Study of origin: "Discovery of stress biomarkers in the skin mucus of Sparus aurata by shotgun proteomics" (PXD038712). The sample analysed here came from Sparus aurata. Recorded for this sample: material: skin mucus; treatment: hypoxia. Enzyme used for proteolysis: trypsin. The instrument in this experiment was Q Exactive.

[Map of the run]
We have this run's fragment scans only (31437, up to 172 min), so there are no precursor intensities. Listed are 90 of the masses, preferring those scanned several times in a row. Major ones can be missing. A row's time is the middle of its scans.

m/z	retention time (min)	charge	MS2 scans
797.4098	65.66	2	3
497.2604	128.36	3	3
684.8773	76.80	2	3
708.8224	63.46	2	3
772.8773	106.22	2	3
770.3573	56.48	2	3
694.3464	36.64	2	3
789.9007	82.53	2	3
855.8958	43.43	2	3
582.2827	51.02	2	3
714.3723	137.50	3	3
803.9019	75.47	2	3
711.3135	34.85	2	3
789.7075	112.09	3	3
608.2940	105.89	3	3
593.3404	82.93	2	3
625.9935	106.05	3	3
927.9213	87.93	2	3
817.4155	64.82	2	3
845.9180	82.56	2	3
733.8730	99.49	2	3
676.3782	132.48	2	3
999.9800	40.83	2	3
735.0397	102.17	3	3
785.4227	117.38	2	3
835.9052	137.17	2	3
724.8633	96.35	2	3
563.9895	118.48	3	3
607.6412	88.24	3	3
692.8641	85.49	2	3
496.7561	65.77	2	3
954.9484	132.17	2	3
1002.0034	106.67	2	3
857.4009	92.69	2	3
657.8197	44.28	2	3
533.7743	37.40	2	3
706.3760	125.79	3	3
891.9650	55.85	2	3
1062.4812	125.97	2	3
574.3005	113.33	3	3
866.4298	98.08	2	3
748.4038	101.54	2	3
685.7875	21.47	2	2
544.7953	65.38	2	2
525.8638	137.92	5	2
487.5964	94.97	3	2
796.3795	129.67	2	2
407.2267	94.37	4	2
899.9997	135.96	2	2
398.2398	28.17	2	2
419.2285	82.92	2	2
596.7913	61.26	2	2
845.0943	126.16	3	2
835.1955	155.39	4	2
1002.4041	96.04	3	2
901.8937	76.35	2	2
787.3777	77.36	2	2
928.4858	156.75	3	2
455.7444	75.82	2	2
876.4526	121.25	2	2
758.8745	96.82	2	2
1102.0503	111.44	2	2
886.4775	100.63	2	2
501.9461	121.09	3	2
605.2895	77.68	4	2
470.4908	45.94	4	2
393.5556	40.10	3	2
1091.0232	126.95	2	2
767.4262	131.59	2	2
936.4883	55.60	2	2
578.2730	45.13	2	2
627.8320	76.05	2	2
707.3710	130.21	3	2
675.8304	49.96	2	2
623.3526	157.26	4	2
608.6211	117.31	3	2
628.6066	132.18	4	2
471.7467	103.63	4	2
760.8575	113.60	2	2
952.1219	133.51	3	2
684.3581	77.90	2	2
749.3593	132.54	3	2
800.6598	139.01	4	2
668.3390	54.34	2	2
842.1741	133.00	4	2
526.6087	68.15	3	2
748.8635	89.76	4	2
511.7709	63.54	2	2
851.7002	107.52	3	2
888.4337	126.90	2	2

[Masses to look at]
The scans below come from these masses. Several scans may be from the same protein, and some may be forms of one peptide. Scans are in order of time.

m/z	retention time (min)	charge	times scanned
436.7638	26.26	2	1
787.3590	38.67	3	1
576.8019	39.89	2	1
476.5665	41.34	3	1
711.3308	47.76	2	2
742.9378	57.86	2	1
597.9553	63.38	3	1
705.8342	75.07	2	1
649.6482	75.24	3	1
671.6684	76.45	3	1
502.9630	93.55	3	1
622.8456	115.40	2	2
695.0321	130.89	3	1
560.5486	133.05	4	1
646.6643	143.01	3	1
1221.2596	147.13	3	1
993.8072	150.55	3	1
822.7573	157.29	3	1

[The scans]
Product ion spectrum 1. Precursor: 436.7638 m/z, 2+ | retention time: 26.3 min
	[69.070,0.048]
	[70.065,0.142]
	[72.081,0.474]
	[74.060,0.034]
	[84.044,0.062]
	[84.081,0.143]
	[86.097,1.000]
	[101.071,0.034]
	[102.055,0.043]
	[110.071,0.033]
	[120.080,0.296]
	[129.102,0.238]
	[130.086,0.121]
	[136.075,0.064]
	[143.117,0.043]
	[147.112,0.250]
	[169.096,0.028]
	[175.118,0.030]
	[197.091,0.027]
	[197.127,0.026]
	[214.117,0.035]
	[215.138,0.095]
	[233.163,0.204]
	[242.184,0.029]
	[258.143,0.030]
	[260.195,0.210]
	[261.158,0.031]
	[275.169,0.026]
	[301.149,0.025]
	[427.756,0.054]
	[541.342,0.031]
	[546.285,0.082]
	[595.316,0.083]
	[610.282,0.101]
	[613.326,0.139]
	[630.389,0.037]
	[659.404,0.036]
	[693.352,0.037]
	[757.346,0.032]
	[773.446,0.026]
Ranked matches:
1) VNTQAVLK, 0.99
Protein: Deoxyribose-phosphate aldolase (DERA, A0A671TPJ9)
Identified fragments: 86.097 immonium L/I; 72.081 immonium V; 147.112 y1; 129.102 y1-H2O; 260.195 y2; 84.081 immonium K-NH3; 613.326 b6; 130.086 y1-NH3; 595.316 b6-H2O; 84.044 immonium Q-NH3; 427.756 precursor-H2O++; 659.404 y6; 214.117 b2; 101.071 immonium Q; 74.060 immonium T; 242.184 y2-H2O; 197.091 b2-NH3; 773.446 y7; 301.149 int. TQA

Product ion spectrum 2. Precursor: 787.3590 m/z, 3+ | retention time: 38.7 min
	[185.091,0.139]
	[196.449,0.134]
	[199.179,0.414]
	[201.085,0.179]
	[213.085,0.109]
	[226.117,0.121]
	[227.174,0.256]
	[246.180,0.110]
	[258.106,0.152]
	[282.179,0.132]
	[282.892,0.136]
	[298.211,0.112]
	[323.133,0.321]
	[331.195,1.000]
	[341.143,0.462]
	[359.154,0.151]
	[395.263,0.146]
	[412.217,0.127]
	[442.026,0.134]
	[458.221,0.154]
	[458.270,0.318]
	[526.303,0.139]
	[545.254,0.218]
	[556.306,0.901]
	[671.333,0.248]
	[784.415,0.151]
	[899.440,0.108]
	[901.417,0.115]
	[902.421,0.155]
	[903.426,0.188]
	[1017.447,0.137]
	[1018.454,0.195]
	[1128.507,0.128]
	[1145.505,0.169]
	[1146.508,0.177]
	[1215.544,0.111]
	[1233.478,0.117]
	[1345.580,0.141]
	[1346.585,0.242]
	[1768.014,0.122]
Ranked matches:
1) ETQVNPSSGGSTSNDDLDPQPSK, 0.90
Protein: Proline rich mitotic checkpoint control factor (PRCC, A0A671VWI3)
Identified fragments: 331.195 y3; 556.306 y5; 341.143 b3-H2O; 671.333 y6; 1346.585 b14; 1146.508 b12 M+1; 1145.505 b12; 458.221 b4; 359.154 b3; 784.415 y7; 185.091 int. PS; 1128.507 y10; 226.117 int. PQ; 1215.544 y11; 213.085 b2-H2O; 899.440 y8

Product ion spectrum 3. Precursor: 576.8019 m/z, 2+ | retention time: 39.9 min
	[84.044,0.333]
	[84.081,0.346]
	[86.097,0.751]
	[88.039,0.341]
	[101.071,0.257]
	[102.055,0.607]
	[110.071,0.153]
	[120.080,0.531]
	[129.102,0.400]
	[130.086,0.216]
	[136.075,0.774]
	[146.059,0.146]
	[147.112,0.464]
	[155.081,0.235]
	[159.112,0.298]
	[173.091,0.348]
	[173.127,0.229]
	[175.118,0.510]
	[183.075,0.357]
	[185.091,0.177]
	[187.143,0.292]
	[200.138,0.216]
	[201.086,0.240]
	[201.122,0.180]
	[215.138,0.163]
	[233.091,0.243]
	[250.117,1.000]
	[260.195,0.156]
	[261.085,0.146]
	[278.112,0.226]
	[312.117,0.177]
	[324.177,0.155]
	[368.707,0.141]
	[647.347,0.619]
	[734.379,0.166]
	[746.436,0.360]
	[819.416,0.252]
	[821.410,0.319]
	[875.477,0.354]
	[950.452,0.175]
Ranked matches:
1) NYESTAQVLK, 0.90
Protein: Cytochrome c oxidase assembly factor 7 (COA7, A0A671V8S5)
Identified fragments: 250.117 a2; 136.075 immonium Y; 86.097 immonium L/I; 102.055 immonium E; 147.112 y1; 129.102 y1-H2O; 746.436 y7; 875.477 y8; 84.081 immonium K-NH3; 84.044 immonium E-H2O; 101.071 immonium Q; 278.112 b2; 130.086 y1-NH3; 260.195 y2; 261.085 b2-NH3

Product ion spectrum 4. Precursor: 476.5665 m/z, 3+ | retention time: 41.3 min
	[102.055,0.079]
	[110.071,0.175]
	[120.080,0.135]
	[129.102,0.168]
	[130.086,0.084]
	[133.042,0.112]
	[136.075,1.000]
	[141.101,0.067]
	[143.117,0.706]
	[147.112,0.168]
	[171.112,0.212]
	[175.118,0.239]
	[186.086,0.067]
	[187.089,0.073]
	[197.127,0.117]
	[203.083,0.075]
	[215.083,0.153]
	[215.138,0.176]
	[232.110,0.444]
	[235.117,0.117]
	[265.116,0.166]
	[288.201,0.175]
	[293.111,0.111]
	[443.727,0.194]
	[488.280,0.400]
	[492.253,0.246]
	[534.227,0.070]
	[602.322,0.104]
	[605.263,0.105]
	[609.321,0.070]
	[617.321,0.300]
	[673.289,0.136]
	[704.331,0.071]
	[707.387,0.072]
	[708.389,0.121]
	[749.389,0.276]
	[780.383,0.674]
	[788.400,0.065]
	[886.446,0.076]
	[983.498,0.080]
Ranked matches:
1) C[Carbamidomethyl]VANPHFQVAER, 0.90
Protein: Serine/threonine protein phosphatase 2A regulatory subunit (PPP2R5A, A0A671VE42)
Identified fragments: 232.110 a2; 749.389 y6; 492.253 y8++; 175.118 y1; 443.727 y7++; 110.071 immonium H; 120.080 immonium F; 133.042 a1; 602.322 y5; 983.498 y8; 102.055 immonium E; 886.446 y7

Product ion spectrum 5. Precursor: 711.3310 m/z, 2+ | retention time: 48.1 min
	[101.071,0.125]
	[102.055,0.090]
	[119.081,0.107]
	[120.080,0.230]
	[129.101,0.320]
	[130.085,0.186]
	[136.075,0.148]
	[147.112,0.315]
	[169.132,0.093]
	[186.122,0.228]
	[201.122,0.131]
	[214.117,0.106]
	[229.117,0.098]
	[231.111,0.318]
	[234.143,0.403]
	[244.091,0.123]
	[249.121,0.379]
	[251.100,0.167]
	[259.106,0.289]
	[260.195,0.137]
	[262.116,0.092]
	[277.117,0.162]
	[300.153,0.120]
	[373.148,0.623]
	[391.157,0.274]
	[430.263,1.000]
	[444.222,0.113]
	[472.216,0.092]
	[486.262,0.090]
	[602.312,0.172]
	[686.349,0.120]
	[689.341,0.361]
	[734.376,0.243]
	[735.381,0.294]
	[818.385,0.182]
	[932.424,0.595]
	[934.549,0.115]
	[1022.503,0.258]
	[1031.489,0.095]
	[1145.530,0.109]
Ranked matches:
1) EFNVNESGDPVSK, 0.99
Protein: a variant or close relative of SET nuclear proto-oncogene (seta, A0A671X7Q3)
Identified fragments: 430.263 y4; 373.148 b3-H2O; 932.424 y9; 234.143 y2; 249.121 a2; 689.341 y7; 129.101 y1-H2O; 147.112 y1; 259.106 b2-H2O; 391.157 b3; 120.080 immonium F; 186.122 int. NV-CO; 130.085 y1-NH3; 818.385 y8; 602.312 y6; 277.117 b2; 244.091 int. NE; 1145.530 y11; 214.117 int. NV; 1031.489 y10; 262.116 int. FN; 472.216 b4-H2O; 102.055 a1

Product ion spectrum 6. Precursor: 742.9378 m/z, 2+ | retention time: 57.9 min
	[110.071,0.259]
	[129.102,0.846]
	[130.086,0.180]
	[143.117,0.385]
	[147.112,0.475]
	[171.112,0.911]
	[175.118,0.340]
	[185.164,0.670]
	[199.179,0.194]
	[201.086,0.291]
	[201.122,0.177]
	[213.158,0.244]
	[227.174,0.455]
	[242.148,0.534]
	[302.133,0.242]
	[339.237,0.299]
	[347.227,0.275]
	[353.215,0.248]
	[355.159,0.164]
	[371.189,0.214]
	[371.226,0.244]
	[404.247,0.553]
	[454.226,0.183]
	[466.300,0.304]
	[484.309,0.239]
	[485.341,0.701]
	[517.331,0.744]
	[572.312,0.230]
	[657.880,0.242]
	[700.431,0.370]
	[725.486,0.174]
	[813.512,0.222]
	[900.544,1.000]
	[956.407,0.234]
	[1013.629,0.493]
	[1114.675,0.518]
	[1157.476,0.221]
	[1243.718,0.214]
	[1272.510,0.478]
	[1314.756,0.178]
Ranked matches:
1) VAAETLSLSQPLKK, 0.99
Protein: Septin (SEPTIN8, A0A671YAC4)
Identified fragments: 900.544 y8; 171.112 b2; 129.102 y1-H2O; 485.341 y4; 242.148 b3; 1114.675 y10; 1013.629 y9; 147.112 y1; 143.117 a2; 700.431 y6; 339.237 int. PLK; 201.086 int. AE; 302.133 int. AET; 657.880 y12++; 813.512 y7; 371.189 b4; 1243.718 y11; 454.226 b5-H2O; 130.086 y1-NH3; 1314.756 y12; 201.122 int. LS

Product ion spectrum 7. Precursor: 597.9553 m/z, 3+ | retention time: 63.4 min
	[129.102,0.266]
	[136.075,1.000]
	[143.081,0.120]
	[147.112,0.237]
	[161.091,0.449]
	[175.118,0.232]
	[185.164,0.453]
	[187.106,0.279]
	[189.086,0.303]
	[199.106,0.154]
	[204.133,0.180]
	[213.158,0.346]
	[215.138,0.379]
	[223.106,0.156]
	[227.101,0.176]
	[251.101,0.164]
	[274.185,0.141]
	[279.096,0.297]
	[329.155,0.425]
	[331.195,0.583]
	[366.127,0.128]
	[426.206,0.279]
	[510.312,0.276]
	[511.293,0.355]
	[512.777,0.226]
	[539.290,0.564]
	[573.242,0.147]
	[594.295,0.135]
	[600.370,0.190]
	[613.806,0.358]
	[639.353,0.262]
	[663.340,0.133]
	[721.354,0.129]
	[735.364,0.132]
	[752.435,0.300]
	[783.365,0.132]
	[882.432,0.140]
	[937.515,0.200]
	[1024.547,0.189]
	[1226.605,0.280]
Ranked matches:
1) TSYDVSDSGQLEHVVR, 0.99
Protein: ATP-dependent 6-phosphofructokinase (PFKP, A0A671Z0U7)
Identified fragments: 136.075 immonium Y; 161.091 a2; 613.806 y11++; 189.086 b2; 752.435 y6; 1226.605 y11; 510.312 y4; 639.353 y5; 175.118 y1; 512.777 y9++; 937.515 y8; 1024.547 y9; 274.185 y2; 663.340 y12++; 366.127 int. SYD

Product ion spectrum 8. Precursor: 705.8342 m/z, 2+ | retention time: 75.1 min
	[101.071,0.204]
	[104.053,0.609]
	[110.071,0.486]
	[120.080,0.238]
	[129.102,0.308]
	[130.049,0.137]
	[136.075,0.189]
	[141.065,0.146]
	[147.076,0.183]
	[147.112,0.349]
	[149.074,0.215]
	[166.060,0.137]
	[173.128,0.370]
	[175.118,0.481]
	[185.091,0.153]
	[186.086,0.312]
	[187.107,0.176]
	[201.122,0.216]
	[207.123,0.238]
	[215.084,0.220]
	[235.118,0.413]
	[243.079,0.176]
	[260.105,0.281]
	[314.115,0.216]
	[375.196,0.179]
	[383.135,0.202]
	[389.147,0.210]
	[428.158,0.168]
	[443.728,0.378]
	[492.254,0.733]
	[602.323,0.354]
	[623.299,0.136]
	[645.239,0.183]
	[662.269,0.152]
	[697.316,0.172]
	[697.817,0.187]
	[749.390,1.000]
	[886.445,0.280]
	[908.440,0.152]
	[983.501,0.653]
Relative to scan 4, this peptide measures about 17.02 Da lighter. Shared peaks include scan 4's y1, y5, y6, y7, y7++, y8 and y8++.
Ranked matches:
1) C[Pyro-carbamidomethyl]VANPHFQVAER, 0.75
Protein: Serine/threonine protein phosphatase 2A regulatory subunit (PPP2R5A, A0A671VE42), if the peptide is right
Identified fragments: 749.390 y6; 492.254 y8++; 983.501 y8; 110.071 immonium H; 175.118 y1; 235.118 int. PH; 443.728 y7++; 602.323 y5; 186.086 int. AN; 886.445 y7; 207.123 int. PH-CO; 120.080 immonium F; 215.084 a2; 314.115 b3; 101.071 immonium Q; 697.817 precursor-NH3++ M+1; 645.239 b6-NH3; 375.196 y3; 243.079 b2; 697.316 precursor-NH3++; 428.158 b4; 662.269 b6

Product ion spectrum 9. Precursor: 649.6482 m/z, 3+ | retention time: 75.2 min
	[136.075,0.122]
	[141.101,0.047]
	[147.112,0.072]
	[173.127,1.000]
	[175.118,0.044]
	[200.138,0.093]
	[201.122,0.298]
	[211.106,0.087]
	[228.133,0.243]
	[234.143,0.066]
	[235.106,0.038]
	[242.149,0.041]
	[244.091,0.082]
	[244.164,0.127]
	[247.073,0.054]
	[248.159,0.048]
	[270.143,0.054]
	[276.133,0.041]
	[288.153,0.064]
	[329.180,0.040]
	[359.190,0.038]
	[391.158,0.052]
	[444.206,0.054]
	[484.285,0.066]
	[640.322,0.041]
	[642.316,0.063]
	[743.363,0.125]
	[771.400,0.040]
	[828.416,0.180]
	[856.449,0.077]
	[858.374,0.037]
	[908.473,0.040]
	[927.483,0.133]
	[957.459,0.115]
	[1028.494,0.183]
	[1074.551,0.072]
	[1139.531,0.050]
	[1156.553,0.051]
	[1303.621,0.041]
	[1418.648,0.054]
Ranked matches:
1) TVSLQDFQAEGSAEHLSK, 0.90
Protein: G kinase anchoring protein 1 (GKAP1, A0A671V6F0)
Identified fragments: 173.127 a2; 201.122 b2; 1028.494 y10; 828.416 y8; 957.459 y9; 244.091 int. QD; 147.112 y1; 484.285 y4; 234.143 y2; 288.153 b3; 270.143 b3-H2O; 444.206 int. SLQD; 1418.648 y13; 391.158 int. QDF; 1156.553 y11; 1139.531 y11-NH3; 1303.621 y12; 242.149 int. LQ; 276.133 int. FQ; 329.180 int. SLQ; 771.400 y7
Likely also present: VQASLSANTFAITGHAETK (3+), giving 228.133 b2; 248.159 y2; 642.316 y6; 743.363 y7; 856.449 y8; 927.483 y9; 1074.551 y10

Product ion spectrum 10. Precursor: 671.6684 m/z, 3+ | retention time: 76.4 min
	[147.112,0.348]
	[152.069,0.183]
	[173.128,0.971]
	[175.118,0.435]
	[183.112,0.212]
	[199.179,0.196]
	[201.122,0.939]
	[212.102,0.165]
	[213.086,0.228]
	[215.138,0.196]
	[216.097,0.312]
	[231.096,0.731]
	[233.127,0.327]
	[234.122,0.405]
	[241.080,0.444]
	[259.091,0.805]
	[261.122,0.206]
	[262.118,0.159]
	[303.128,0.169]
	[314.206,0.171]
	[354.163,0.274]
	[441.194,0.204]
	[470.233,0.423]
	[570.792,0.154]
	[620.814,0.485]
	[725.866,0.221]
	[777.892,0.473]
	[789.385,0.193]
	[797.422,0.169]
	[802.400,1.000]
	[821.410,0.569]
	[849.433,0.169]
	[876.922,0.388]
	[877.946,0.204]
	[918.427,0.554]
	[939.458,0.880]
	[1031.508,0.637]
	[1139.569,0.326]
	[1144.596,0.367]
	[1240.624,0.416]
Ranked matches:
1) EELSSQVTSLHGALEQER, 0.90
Protein: G kinase anchoring protein 1 (GKAP1, A0A671V6F0)
Identified fragments: 802.400 y7; 173.128 int. LS-CO; 201.122 int. LS; 939.458 y8; 259.091 b2; 231.096 a2; 821.410 y15++; 620.814 y11++; 777.892 y14++; 241.080 b2-H2O; 175.118 y1; 470.233 y8++; 1240.624 y11; 1139.569 y10; 216.097 int. SQ; 354.163 b3-H2O; 725.866 y13-NH3++; 183.112 int. LS-H2O; 877.946 y16++; 441.194 b4-H2O; 303.128 int. SSQ

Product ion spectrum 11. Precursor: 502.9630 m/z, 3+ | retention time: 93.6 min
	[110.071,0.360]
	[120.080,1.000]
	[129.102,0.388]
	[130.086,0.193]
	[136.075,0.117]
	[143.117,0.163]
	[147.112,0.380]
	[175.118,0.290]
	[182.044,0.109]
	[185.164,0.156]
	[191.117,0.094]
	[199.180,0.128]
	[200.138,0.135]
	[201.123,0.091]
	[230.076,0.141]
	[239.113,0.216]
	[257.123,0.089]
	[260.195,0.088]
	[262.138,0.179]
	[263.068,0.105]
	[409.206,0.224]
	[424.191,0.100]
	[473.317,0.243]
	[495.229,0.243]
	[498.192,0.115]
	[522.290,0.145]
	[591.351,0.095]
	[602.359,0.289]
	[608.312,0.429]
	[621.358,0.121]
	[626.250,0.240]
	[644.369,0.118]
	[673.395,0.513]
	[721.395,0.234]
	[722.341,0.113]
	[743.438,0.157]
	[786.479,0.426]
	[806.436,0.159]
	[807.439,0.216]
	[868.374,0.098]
Ranked matches:
1) THNAALILAEGLKR, 0.99
Protein: Glycine cleavage system P protein (GLDC, A0A671UM37)
Identified fragments: 673.395 y6; 608.312 b6; 786.479 y7; 110.071 immonium H; 175.118 y1; 602.359 y5; 473.317 y4; 495.229 b5; 721.395 b7; 239.113 b2; 200.138 y3-NH3++; 424.191 b4; 257.123 int. NAA

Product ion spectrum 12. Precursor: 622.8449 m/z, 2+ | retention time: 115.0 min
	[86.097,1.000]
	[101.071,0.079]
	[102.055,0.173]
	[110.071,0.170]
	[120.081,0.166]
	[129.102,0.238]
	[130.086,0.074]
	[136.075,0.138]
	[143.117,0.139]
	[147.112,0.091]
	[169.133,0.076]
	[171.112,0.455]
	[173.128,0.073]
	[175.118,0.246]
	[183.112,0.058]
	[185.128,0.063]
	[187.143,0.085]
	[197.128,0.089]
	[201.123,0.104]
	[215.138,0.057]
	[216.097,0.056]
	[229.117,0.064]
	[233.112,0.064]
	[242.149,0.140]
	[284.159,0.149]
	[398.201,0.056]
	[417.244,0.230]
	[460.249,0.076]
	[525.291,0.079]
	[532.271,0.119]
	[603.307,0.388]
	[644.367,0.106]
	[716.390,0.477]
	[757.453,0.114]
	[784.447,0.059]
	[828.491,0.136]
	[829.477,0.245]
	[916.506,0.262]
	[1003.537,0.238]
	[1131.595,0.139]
Ranked matches:
1) LGASSLLADIER, 0.99
Protein: Deoxyribose-phosphate aldolase (DERA, A0A671TPJ9)
Identified fragments: 86.097 immonium L/I; 716.390 y6; 171.112 b2; 603.307 y5; 916.506 y8; 175.118 y1; 829.477 y7; 1003.537 y9; 417.244 y3; 102.055 immonium E; 242.149 b3; 1131.595 y11; 143.117 a2; 532.271 y4; 201.123 int. SL; 173.128 int. SL-CO; 229.117 int. DI; 185.128 int. LA; 183.112 int. SL-H2O; 398.201 b5-H2O; 216.097 int. GAS

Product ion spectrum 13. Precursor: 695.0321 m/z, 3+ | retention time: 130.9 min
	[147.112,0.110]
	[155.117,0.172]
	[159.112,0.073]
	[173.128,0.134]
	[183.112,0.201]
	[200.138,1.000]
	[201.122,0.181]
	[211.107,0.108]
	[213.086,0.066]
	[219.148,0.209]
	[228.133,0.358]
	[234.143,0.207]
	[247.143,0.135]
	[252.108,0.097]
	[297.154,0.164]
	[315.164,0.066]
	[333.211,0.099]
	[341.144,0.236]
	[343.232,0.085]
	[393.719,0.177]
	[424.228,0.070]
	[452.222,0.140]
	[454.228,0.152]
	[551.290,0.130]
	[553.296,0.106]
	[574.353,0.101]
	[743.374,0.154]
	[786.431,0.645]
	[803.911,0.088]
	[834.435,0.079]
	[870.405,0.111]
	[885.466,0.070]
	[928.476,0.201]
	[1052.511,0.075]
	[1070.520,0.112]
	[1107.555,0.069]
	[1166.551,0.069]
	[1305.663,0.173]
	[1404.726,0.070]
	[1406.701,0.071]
Ranked matches:
1) NLSLGGHVGFDSLPDQLVSK, 0.99
Protein: Septin (SEPTIN8, A0A671YAC4)
Identified fragments: 200.138 a2; 786.431 y7; 228.133 b2; 341.144 int. PDQ; 234.143 y2; 928.476 y18++; 183.112 int. LS-H2O; 201.122 int. LS; 393.719 y7++; 1305.663 y12; 297.154 b3-H2O; 454.228 int. LPDQ; 173.128 int. LS-CO; 551.290 y10++; 147.112 y1; 211.107 b2-NH3; 553.296 int. PDQLV; 574.353 y5; 333.211 y3; 252.108 int. GGH; 1404.726 y13; 1166.551 b12-H2O; 213.086 int. PD; 315.164 b3

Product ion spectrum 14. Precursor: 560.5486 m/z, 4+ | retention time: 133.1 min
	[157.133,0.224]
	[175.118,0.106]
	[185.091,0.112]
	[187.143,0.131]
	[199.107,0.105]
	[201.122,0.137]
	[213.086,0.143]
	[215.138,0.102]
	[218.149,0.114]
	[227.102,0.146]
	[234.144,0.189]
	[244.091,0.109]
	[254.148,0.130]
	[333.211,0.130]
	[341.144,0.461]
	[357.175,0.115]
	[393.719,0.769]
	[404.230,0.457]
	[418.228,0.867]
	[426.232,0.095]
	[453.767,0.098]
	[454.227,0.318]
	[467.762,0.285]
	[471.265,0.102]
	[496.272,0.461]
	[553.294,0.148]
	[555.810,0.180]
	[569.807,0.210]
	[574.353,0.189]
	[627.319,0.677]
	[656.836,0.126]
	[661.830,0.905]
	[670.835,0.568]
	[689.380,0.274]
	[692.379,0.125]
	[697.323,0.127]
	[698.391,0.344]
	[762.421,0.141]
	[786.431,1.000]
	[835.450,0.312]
Relative to scan 13, this peptide measures about 156.09 Da heavier. Shared peaks include scan 13's y2, y3, y5, y7 and y7++. Shifted by that mass: that scan's b3 to 471.265 (b4 here).
Ranked matches:
1) RNLSLGGHVGFDSLPDQLVSK, 0.99
Protein: Septin (SEPTIN8, A0A671YAC4)
Identified fragments: 786.431 y7; 661.830 b13-H2O++; 418.228 b8++; 393.719 y7++; 627.319 b12++; 670.835 b13++; 496.272 b10++; 341.144 int. PDQ; 698.391 b7; 454.227 int. LPDQ; 835.450 b8; 467.762 b9++; 689.380 y6; 569.807 b11++; 234.144 y2; 574.353 y5; 553.294 int. PDQLV; 213.086 int. PD; 201.122 int. LS; 333.211 y3; 357.175 int. DQL; 185.091 int. PD-CO; 244.091 int. DQ; 471.265 b4; 215.138 y4-NH3++

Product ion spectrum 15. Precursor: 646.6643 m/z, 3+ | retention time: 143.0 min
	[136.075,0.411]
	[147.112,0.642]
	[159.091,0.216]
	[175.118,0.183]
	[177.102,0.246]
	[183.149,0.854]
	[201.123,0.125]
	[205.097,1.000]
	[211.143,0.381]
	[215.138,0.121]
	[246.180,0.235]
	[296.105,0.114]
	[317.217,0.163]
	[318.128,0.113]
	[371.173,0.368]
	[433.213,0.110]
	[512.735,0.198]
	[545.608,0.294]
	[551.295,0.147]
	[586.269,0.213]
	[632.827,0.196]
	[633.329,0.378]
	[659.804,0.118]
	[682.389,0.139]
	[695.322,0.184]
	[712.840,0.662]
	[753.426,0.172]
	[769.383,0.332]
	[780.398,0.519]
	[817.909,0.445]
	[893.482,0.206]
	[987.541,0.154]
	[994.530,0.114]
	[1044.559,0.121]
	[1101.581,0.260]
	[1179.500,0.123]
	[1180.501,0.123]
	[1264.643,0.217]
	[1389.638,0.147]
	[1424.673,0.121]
Ranked matches:
1) FGVPLC[Carbamidomethyl]YGGPHAAFFAVK, 0.99
Protein: Glycine cleavage system P protein (GLDC, A0A671UM37)
Identified fragments: 205.097 b2; 183.149 int. PL-CO; 712.840 y13++; 147.112 y1; 817.909 y15++; 136.075 immonium Y; 211.143 int. PL; 371.173 int. PLC[Carbamidomethyl]; 769.383 y14++; 545.608 y15+++; 1101.581 y11; 177.102 a2; 246.180 y2; 1264.643 y12; 632.827 y12++; 753.426 y7; 317.217 y3; 987.541 y9; 551.295 y11++; 682.389 y6; 1424.673 y13; 1044.559 y10

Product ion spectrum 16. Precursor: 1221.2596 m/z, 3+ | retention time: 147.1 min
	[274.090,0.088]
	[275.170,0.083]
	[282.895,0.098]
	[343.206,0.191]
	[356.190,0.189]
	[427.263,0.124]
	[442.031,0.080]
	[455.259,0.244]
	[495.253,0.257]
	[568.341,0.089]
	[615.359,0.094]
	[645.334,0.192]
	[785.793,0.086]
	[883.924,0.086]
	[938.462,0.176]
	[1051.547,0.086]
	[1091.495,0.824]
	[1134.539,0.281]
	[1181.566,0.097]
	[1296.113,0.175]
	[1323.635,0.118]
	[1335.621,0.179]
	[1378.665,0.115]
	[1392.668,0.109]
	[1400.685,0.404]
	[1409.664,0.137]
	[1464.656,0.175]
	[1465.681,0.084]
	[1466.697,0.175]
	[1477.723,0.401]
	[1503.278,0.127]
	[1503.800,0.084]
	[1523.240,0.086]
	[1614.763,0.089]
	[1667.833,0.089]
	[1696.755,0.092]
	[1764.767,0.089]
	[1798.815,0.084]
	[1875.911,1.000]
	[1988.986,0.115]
Ranked matches:
1) LNSSSELMPITWNEFANIHPFVPLDQADGYQK, 0.60
Protein: Glycine cleavage system P protein (GLDC, A0A671UM37), if the peptide is right
Identified fragments: 1400.685 y24++; 1477.723 y13; 1134.539 y10; 495.253 y4; 275.170 y2

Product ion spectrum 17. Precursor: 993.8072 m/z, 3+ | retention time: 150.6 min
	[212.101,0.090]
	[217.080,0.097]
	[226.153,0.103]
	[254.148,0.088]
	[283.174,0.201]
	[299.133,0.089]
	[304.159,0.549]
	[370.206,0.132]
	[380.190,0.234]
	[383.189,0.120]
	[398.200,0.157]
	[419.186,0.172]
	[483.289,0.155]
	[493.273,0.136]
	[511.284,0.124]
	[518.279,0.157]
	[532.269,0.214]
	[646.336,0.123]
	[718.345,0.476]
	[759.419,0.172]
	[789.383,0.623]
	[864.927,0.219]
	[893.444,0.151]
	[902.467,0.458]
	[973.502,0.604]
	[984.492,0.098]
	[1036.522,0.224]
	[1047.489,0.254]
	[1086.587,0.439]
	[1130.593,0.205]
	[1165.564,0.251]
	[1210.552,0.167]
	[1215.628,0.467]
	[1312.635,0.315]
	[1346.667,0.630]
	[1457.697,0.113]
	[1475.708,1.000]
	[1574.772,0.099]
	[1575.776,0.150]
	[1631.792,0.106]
Ranked matches:
1) EDSYKPIVDYIDTQFENYLQEELK, 0.90
Protein: Septin (SEPTIN8, A0A671YAC4)
Identified fragments: 1312.635 y10; 1047.489 b9; 1165.564 y9; 1036.522 y8; 759.419 y6; 1210.552 b10; 518.279 y4; 646.336 y5; 217.080 a2

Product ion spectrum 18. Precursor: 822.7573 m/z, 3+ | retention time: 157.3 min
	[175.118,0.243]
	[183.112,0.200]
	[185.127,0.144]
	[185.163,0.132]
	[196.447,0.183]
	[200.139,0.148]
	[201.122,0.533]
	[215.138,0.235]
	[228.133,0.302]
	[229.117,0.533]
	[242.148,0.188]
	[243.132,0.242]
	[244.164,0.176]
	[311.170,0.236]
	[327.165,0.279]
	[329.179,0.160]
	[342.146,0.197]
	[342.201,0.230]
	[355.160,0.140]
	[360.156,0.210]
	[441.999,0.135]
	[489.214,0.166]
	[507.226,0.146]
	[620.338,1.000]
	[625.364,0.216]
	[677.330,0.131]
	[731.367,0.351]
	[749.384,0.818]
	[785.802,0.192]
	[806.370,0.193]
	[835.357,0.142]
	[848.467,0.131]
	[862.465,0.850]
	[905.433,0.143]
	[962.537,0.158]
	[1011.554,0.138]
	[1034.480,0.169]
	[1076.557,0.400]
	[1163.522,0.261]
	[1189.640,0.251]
Ranked matches:
1) EVMFLGEVEEILDVIEPTQFK via the M+1 peak, 0.99
Protein: Serine/threonine protein phosphatase 2A regulatory subunit (PPP2R5A, A0A671VE42)
Identified fragments: 620.338 y5; 862.465 y7; 749.384 y6; 201.122 a2; 229.117 b2; 1076.557 y9; 731.367 y6-H2O; 327.165 int. PTQ; 1163.522 b10; 1189.640 y10; 243.132 int. EI; 215.138 int. EI-CO; 342.201 int. ILD; 360.156 b3; 342.146 b3-H2O; 806.370 b7; 1034.480 b9; 489.214 b4-H2O; 507.226 b4; 905.433 b8; 677.330 b6

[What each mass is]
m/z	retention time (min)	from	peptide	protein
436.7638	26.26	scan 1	VNTQAVLK	DERA
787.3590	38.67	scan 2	ETQVNPSSGGSTSNDDLDPQPSK	PRCC
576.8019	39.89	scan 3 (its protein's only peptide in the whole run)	NYESTAQVLK	COA7 (rests on one peptide)
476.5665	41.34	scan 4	C[Carbamidomethyl]VANPHFQVAER	PPP2R5A
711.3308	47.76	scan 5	EFNVNESGDPVSK	a variant or close relative of seta
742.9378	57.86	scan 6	VAAETLSLSQPLKK	SEPTIN8
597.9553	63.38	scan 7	TSYDVSDSGQLEHVVR	PFKP
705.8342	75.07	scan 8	C[Pyro-carbamidomethyl]VANPHFQVAER (uncertain)	PPP2R5A, if the peptide is right
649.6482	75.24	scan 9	TVSLQDFQAEGSAEHLSK	GKAP1
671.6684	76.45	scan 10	EELSSQVTSLHGALEQER	GKAP1
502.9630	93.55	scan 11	THNAALILAEGLKR	GLDC
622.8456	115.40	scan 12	LGASSLLADIER	DERA
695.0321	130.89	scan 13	NLSLGGHVGFDSLPDQLVSK	SEPTIN8
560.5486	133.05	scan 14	RNLSLGGHVGFDSLPDQLVSK	SEPTIN8
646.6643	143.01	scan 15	FGVPLC[Carbamidomethyl]YGGPHAAFFAVK	GLDC
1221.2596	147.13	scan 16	LNSSSELMPITWNEFANIHPFVPLDQADGYQK (uncertain)	GLDC, if the peptide is right
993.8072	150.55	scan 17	EDSYKPIVDYIDTQFENYLQEELK	SEPTIN8
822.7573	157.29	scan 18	EVMFLGEVEEILDVIEPTQFK via the M+1 peak	PPP2R5A

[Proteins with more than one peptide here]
- Scans 1 and 12: 2 peptides of Deoxyribose-phosphate aldolase (DERA, A0A671TPJ9). These scans cover residues 20-27 and 288-299 of its 334 residues.
- Scans 4 and 18: 2 peptides of Serine/threonine protein phosphatase 2A regulatory subunit (PPP2R5A, A0A671VE42). These scans cover residues 315-335 and 348-359 of its 521 residues. Scan 8 may belong here too.
- Scans 6, 13, 14 and 17: 4 peptides of Septin (SEPTIN8, A0A671YAC4). These scans cover residues 17-37, 114-137 and 404-417 of its 478 residues.
- Scans 9 and 10: 2 peptides of G kinase anchoring protein 1 (GKAP1, A0A671V6F0). These scans cover residues 193-210 and 338-355 of its 382 residues.
- Scans 11 and 15: 2 peptides of Glycine cleavage system P protein (GLDC, A0A671UM37). These scans cover residues 319-336 and 410-423 of its 1018 residues. Scan 16 may belong here too.